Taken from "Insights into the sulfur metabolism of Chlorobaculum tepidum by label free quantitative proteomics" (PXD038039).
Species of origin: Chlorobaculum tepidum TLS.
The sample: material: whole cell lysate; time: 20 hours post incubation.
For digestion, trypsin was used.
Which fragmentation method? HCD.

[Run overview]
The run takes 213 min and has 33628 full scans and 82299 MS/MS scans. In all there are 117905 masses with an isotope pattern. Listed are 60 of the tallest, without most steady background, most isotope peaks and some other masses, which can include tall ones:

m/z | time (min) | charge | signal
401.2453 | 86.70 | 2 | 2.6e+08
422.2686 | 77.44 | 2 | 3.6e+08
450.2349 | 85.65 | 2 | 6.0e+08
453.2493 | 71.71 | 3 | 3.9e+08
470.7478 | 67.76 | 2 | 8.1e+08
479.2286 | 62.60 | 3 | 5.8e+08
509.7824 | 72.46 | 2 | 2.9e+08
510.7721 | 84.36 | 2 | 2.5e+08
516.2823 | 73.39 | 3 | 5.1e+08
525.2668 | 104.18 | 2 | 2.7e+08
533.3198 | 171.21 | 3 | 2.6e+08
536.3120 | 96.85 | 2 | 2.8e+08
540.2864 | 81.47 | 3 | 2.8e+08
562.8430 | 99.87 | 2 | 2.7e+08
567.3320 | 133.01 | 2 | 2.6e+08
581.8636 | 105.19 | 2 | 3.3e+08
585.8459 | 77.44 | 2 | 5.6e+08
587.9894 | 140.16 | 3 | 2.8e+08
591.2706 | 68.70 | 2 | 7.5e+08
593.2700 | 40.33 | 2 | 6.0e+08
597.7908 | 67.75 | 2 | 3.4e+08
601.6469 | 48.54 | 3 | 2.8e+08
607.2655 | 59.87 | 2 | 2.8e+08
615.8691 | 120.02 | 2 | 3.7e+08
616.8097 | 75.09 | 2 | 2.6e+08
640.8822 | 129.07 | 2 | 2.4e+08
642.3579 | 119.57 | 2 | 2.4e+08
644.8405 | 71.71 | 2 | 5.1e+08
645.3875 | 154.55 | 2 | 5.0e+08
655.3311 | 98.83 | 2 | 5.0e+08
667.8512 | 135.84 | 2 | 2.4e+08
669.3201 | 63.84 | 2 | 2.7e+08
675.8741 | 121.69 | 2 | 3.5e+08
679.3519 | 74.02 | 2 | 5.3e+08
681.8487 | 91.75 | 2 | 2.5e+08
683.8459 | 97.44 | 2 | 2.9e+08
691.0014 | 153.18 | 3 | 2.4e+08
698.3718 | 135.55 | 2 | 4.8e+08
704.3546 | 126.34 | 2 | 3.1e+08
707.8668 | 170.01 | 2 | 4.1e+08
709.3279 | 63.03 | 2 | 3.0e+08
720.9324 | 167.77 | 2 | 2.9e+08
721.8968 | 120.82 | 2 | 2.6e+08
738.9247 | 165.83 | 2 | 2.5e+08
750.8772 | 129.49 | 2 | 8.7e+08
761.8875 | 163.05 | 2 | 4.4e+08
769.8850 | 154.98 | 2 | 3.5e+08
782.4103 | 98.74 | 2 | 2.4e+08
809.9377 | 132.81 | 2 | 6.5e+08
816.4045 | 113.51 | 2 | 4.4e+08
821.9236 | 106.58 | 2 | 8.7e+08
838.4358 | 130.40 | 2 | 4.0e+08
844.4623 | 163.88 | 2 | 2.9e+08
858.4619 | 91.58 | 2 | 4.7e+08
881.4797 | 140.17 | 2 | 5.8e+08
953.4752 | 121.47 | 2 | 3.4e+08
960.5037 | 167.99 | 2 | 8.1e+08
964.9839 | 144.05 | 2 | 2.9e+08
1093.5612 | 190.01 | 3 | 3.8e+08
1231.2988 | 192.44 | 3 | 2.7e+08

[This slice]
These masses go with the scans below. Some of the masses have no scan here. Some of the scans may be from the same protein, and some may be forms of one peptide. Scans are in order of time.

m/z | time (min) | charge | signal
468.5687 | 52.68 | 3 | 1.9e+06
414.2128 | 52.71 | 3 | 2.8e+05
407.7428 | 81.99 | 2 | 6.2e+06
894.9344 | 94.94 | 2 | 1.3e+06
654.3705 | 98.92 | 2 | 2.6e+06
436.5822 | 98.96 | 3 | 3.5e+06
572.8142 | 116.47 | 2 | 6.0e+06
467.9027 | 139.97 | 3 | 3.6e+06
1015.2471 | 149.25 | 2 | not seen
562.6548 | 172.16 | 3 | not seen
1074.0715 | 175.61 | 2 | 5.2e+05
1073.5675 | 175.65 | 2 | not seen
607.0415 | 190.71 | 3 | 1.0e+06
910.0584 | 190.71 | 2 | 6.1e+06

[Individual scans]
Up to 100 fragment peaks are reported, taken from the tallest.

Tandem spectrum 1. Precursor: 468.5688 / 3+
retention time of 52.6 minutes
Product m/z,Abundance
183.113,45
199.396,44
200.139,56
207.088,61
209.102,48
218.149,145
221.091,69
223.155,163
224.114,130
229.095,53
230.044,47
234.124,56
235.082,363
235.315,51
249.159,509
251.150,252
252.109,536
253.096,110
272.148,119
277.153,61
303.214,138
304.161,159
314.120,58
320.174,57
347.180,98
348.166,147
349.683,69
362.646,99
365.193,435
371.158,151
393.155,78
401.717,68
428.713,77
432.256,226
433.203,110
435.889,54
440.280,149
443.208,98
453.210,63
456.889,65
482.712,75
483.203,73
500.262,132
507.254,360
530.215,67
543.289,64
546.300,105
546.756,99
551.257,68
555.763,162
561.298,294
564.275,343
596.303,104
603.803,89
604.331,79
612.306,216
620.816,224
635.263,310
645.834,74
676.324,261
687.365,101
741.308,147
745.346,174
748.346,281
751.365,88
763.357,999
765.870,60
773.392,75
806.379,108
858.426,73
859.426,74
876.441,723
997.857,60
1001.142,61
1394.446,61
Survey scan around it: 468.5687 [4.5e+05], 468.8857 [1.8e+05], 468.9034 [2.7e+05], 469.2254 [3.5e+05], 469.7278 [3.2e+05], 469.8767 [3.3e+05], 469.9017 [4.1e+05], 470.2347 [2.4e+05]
What each peak is:
mz,ion
303.214,y2 +RK
432.256,y3 +E
561.298,y4 +E
676.324,y5 +D
763.357,y6 +S
876.441,y7 +L
507.254,y8²⁺ +H
564.275,y9²⁺ +N
620.816,y10²⁺ +L
277.153,b2 +YL
543.289,y4-H2O
272.148,y4-H2O²⁺
745.346,y6-H2O
858.426,y7-H2O
555.763,y9-NH3²⁺
612.306,y10-NH3²⁺
249.159,a2
223.155,int. HL-CO
224.114,int. NH-CO
251.150,int. HL
252.109,int. NH
365.193,int. LNH
453.210,int. HLSD
859.426,y7-H2O+i
Proposed peptide: YLNHLSDEERK (prob. 99%)

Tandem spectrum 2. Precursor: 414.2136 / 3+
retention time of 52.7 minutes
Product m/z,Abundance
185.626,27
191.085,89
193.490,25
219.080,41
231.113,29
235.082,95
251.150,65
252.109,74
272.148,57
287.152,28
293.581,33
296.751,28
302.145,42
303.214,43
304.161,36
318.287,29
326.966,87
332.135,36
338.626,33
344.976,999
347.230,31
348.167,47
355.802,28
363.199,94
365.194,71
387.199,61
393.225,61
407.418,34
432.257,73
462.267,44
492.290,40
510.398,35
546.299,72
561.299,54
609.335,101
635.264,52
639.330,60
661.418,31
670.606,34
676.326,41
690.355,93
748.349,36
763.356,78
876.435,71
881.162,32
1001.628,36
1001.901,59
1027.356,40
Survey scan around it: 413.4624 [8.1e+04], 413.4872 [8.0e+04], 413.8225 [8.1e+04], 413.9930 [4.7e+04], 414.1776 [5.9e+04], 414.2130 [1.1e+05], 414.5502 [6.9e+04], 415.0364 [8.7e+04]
Against scan 1, this peptide measures about 163.07 Da lighter. The two peak together, so the shorter may have broken off the longer in the ion source. Shared peaks include that scan's y2, y3, y4, y5, y6 and y7.
What each peak is:
mz,ion
303.214,y2 +RK
432.257,y3 +E
561.299,y4 +E
676.326,y5 +D
763.356,y6 +S
876.435,y7 +L
365.194,b3 +LNH
272.148,y4-H2O²⁺
348.167,b3-NH3
Proposed peptide: LNHLSDEERK (prob. 99%)

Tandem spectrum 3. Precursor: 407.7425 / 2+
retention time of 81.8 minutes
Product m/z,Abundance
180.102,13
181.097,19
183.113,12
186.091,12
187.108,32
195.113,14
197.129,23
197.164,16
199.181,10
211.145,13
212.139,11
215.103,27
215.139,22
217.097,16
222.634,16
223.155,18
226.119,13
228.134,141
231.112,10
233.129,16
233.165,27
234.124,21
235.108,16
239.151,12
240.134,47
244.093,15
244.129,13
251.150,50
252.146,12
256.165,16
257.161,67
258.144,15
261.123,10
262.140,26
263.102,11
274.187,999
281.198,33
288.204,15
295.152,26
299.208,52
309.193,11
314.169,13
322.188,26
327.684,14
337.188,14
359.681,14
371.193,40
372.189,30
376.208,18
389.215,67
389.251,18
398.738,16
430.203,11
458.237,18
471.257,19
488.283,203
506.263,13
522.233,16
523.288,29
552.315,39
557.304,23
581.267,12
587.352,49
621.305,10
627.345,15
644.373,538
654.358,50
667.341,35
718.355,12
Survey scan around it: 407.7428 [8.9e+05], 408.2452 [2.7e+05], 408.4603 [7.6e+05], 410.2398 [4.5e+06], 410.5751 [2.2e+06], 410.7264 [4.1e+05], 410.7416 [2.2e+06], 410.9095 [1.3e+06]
What each peak is:
mz,ion
274.187,y2 +VR
389.215,y3 +D
488.283,y4 +V
587.352,y5 +V
644.373,y6 +G
228.134,b3 +GLG
257.161,y2-NH3
372.189,y3-NH3
471.257,y4-NH3
627.345,y6-NH3
309.193,b4-H2O
523.288,b6-H2O
398.738,parent-H2O²⁺
187.108,int. VD-CO
215.103,int. VD
256.165,int. GVV
314.169,int. VVD
371.193,int. GVVD
Proposed peptide: GLGVVDVR (prob. 99%)

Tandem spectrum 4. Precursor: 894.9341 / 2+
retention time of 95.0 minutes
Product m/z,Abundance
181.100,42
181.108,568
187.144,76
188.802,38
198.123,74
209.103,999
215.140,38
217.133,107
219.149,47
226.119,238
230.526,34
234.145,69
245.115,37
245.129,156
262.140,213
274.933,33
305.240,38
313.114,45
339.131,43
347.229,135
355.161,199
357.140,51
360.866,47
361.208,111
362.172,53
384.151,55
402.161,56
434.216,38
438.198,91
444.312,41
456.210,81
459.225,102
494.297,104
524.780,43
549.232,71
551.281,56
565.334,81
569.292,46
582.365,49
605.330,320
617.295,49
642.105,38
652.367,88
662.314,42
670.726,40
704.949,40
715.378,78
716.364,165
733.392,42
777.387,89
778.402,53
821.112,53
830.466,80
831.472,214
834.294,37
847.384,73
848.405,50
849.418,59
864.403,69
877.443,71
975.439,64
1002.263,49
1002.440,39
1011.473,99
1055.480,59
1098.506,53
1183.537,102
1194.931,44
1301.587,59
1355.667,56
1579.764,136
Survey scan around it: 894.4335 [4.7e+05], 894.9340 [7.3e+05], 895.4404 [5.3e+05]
What each peak is: none made
Proposed peptide: unknown

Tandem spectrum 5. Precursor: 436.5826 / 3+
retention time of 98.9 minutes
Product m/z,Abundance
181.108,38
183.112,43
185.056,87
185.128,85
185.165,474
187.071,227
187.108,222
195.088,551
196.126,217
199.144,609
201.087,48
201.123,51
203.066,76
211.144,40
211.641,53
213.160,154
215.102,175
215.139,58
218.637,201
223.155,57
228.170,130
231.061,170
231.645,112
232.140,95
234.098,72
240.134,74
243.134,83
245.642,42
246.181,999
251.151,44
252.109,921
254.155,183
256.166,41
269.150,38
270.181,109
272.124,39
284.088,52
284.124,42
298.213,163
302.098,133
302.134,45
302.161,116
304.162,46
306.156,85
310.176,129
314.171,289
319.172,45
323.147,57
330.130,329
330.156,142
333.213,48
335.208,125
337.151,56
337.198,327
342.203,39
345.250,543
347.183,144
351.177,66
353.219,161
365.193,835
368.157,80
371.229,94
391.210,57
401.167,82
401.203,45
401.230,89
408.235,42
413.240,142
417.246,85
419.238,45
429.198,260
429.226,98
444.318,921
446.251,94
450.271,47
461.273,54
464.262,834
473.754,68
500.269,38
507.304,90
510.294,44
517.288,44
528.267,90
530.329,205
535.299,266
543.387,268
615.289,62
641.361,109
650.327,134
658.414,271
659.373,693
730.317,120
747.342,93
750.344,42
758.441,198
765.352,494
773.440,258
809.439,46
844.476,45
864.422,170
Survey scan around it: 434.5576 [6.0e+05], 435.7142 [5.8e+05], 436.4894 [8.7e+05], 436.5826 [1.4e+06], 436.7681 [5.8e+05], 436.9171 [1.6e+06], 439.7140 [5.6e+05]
What each peak is:
mz,ion
246.181,y2 +VK
345.250,y3 +V
444.318,y4 +V
543.387,y5 +V
658.414,y6 +D
773.440,y7 +D
844.476,y8 +A
195.088,b2 +GH
252.109,b3 +G
365.193,b4 +L
464.262,b5 +V
535.299,b6 +A
650.327,b7 +D
765.352,b8 +D
864.422,b9 +V
228.170,y2-H2O
234.098,b3-H2O
347.183,b4-H2O
446.251,b5-H2O
517.288,b6-H2O
747.342,b8-H2O
337.198,a4
507.304,a6
185.165,int. LV-CO
187.071,int. AD
187.108,int. DV-CO
199.144,int. VV
203.066,int. DD-CO
213.160,int. LV
215.102,int. DV
231.061,int. DD
270.181,int. GLV
298.213,int. VVV
302.098,int. ADD
314.171,int. DVV
330.130,int. DDV
401.167,int. VADD
413.240,int. DVVV
429.198,int. DDVV
Proposed peptide: GHGLVADDVVVVK (prob. 99%)

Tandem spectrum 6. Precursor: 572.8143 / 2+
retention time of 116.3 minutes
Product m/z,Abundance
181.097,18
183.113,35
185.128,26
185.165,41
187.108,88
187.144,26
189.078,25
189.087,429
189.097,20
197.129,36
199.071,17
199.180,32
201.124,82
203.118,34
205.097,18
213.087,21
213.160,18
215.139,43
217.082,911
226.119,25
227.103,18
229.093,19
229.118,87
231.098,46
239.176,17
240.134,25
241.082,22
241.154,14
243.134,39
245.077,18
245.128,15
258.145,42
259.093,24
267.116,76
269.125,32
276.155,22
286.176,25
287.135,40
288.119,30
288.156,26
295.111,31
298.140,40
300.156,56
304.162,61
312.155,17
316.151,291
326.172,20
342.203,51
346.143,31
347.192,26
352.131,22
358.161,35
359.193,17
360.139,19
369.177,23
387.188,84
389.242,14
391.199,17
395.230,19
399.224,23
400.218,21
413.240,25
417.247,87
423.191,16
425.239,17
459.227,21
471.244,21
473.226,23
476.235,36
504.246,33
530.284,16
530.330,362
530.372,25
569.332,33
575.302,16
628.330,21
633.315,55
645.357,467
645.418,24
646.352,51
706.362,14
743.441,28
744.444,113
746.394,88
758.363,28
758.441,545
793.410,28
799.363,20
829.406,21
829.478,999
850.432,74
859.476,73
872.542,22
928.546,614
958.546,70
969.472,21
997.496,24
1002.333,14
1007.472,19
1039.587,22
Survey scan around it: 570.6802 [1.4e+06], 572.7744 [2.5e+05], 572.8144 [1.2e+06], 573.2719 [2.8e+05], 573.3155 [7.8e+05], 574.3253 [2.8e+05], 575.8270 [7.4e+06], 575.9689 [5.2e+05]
What each peak is:
mz,ion
304.162,y2 +ER
417.247,y3 +I
530.330,y4 +L
645.357,y5 +D
758.441,y6 +L
829.478,y7 +A
928.546,y8 +V
217.082,b2 +SE
316.151,b3 +V
387.188,b4 +A
287.135,y2-NH3
400.218,y3-NH3
628.330,y5-NH3
1039.587,y9-H2O
199.071,b2-H2O
298.140,b3-H2O
369.177,b4-H2O
189.087,a2
288.156,a3
359.193,a4
185.128,int. AL
201.124,int. EV-CO
215.139,int. IE-CO
229.118,int. EV
243.134,int. IE
300.156,int. EVA
342.203,int. LDL
399.224,int. VALD
413.240,int. EVAL
471.244,int. DLIE
Proposed peptide: SEVALDLIER (prob. 99%)

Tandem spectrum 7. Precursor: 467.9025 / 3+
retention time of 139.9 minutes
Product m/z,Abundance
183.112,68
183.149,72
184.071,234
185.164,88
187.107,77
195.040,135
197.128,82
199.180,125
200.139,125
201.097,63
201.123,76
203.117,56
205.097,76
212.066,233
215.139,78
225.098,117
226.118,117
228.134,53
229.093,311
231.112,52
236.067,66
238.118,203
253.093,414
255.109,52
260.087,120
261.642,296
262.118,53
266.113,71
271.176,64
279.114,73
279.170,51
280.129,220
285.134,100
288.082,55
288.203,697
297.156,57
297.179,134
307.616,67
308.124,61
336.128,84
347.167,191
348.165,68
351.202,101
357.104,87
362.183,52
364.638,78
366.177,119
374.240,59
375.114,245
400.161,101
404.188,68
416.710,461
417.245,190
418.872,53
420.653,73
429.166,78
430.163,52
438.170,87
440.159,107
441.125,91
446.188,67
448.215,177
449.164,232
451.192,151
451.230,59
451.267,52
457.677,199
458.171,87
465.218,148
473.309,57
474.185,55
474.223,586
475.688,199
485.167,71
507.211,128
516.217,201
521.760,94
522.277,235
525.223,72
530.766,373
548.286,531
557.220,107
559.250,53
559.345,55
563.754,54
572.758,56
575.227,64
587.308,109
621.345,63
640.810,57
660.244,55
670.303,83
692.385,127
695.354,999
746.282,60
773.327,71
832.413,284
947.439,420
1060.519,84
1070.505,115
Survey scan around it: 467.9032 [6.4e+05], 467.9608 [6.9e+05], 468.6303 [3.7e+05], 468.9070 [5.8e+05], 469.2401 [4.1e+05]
What each peak is:
mz,ion
288.203,y2 +IR
417.245,y3 +E
548.286,y4 +M
695.354,y5 +F
832.413,y6 +H
416.710,y6²⁺
947.439,y7 +D
474.223,y7²⁺
1060.519,y8 +I
530.766,y8²⁺
587.308,y9²⁺ +I
229.093,b2 +NN
271.176,y2-NH3
465.218,y7-H2O²⁺
521.760,y8-H2O²⁺
212.066,b2-NH3
201.097,a2
366.177,int. IDH
400.161,int. DHF
Proposed peptide: NNIIDHFMEIR (prob. 99%)

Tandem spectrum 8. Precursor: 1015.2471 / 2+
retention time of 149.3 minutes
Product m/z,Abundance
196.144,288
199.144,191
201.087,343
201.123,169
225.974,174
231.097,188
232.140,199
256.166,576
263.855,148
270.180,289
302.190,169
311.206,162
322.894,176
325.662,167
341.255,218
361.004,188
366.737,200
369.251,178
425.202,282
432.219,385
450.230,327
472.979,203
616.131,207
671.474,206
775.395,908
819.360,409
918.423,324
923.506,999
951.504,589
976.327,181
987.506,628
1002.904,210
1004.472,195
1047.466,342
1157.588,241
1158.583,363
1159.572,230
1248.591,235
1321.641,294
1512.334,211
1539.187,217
What each peak is: none made
Proposed peptide: not identified

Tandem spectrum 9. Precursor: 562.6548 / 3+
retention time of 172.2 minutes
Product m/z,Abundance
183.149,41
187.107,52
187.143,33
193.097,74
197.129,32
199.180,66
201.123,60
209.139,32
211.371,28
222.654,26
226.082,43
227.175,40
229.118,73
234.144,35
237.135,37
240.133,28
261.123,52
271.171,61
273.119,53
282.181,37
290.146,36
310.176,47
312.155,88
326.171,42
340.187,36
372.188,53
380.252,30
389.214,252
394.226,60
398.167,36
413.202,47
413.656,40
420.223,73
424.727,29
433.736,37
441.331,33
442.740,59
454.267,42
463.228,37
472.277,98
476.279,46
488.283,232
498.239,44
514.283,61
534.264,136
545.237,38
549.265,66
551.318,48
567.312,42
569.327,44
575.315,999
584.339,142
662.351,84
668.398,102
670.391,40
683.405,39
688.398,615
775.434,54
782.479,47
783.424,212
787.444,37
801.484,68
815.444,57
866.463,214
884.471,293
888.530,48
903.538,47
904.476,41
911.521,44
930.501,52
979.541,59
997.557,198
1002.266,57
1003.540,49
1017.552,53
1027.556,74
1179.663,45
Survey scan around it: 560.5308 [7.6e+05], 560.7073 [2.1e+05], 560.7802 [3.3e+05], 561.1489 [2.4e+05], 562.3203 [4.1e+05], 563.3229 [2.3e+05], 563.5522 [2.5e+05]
What each peak is:
mz,ion
234.144,y2 +SK
420.223,y3 +W
549.265,y4 +E
662.351,y5 +L
775.434,y6 +L
904.476,y7 +E
1003.540,y8 +V
584.339,b5
683.405,b6 +V
782.479,b7 +V
911.521,b8 +E
240.133,b2-H2O
340.187,b3-NH3
567.312,b5-NH3
Proposed peptide: KEVQVVVELLEWSK (prob. 90%)
Apparently also in the isolation window: KLETPVDTLLSVVDR (3+, m/z 562.32): y2 290.146, y3 389.214, b4 472.277, y4 488.283, b5 569.327, y5 575.315, b6 668.398, y6 688.398, b7 783.424, y7 801.484, b8 884.471, b9 997.557, y9 1017.552

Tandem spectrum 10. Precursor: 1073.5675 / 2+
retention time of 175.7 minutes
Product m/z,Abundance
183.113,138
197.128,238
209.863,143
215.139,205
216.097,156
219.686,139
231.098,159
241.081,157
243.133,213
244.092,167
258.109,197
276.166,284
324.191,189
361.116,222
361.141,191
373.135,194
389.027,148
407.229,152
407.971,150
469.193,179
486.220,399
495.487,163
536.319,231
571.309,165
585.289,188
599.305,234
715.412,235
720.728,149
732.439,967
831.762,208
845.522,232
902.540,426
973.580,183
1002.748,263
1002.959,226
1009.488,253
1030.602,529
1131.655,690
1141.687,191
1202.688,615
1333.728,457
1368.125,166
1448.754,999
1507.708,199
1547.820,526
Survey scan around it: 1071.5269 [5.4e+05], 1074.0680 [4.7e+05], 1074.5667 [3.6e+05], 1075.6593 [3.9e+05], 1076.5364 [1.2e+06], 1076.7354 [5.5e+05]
What each peak is:
mz,ion
276.166,y2 +TR
536.319,y4 +FI
732.439,y6 +PV
845.522,y7 +I
902.540,y8 +G
973.580,y9 +A
1030.602,y10 +G
1131.655,y11 +T
1202.688,y12 +A
1333.728,y13 +M
1448.754,y14 +D
1547.820,y15 +V
486.220,b4
599.305,b5 +L
715.412,y6-NH3
469.193,b4-NH3
571.309,a5
197.128,int. PV
215.139,int. IT
216.097,int. DQ-CO
243.133,int. EL
244.092,int. DQ
258.109,int. QE
373.135,int. DQE
Proposed peptide: LDQELVDMATGAGIPVFITR (prob. 99%)

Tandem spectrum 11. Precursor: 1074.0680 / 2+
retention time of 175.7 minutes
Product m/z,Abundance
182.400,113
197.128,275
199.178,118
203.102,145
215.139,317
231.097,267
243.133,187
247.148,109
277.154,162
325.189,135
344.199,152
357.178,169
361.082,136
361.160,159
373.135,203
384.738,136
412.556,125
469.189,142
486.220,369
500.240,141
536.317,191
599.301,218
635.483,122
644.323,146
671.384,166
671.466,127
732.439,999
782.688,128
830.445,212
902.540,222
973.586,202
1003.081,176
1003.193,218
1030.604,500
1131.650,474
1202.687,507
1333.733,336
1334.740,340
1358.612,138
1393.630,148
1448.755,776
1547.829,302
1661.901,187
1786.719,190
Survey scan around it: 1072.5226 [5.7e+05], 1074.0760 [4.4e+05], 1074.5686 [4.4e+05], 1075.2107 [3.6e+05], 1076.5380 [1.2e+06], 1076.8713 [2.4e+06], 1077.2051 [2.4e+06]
What each peak is:
mz,ion
536.317,y4
732.439,y6 +PV
902.540,y8 +GI
973.586,y9 +A
1030.604,y10 +G
1131.650,y11 +T
1202.687,y12 +A
1333.733,y13 +M
1448.755,y14 +D
1547.829,y15 +V
357.178,b3 +LDQ
486.220,b4 +E
599.301,b5 +L
469.189,b4-NH3
197.128,int. PV
215.139,int. IT
243.133,int. EL
344.199,int. PVF
373.135,int. DQE
1334.740,y13+i
Proposed peptide: LDQELVDMATGAGIPVFITR via the M+1 peak (prob. 99%)

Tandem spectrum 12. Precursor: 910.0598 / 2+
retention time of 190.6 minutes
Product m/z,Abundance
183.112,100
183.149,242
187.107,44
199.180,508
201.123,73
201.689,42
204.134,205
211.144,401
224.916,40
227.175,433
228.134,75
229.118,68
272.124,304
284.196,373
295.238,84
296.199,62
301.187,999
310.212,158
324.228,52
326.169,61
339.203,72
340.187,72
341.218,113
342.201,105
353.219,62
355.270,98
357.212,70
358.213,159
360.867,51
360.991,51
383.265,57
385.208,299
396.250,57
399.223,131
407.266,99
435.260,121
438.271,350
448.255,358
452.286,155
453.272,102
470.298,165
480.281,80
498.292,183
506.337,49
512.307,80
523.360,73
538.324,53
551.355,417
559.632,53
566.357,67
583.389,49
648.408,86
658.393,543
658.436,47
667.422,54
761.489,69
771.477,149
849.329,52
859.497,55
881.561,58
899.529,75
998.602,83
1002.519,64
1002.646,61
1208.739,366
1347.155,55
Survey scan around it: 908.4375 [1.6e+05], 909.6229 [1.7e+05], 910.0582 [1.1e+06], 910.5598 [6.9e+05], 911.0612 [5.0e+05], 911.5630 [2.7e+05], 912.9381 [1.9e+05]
What each peak is:
mz,ion
204.134,y2 +GK
301.187,y3 +P
448.255,y4 +F
658.393,y6 +PI
771.477,y7 +L
899.529,y8 +Q
998.602,y9 +V
1208.739,y11 +PL
227.175,b2 +LL
284.196,b3 +G
383.265,b4 +V
498.292,b5 +D
187.107,y2-NH3
480.281,b5-H2O
199.180,a2
355.270,a4
470.298,a5
183.149,int. LP-CO
201.123,int. DL-CO
211.144,int. LP
228.134,int. VQ
229.118,int. DL
272.124,int. GVD
310.212,int. PLV
324.228,int. LPL
326.169,int. DLP
339.203,int. QLP
341.218,int. LVQ
358.213,int. PIF
385.208,int. LGVD
438.271,int. PLVQ
452.286,int. QLPI
551.355,int. PLVQL
648.408,int. PLVQLP
Proposed peptide: LLGVDLPLVQLPIFPGK (prob. 99%)

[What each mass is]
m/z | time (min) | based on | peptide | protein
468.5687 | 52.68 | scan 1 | YLNHLSDEERK | hprK
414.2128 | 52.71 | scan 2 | LNHLSDEERK | hprK
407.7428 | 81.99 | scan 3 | GLGVVDVR | hprK
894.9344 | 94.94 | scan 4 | unassigned | -
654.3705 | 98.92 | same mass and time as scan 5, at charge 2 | GHGLVADDVVVVK | hprK
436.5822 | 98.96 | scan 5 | GHGLVADDVVVVK | hprK
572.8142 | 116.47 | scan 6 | SEVALDLIER | hprK
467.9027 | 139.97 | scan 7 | NNIIDHFMEIR | hprK
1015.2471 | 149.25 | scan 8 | unassigned | -
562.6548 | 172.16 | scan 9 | KEVQVVVELLEWSK | hprK
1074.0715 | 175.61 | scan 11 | LDQELVDMATGAGIPVFITR via the M+1 peak | hprK
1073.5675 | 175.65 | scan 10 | LDQELVDMATGAGIPVFITR | hprK
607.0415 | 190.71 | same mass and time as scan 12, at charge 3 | LLGVDLPLVQLPIFPGK | hprK
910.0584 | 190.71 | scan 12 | LLGVDLPLVQLPIFPGK | hprK

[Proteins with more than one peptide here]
- Scans 1, 2, 3, 5, 6, 7, 9, 10, 11 and 12: 9 peptides of HPr kinase/phosphorylase (hprK, Q8KBZ7). These scans cover residues 77-87, 109-128, 175-197, 210-228, 240-253 and 269-285 of its 342 residues.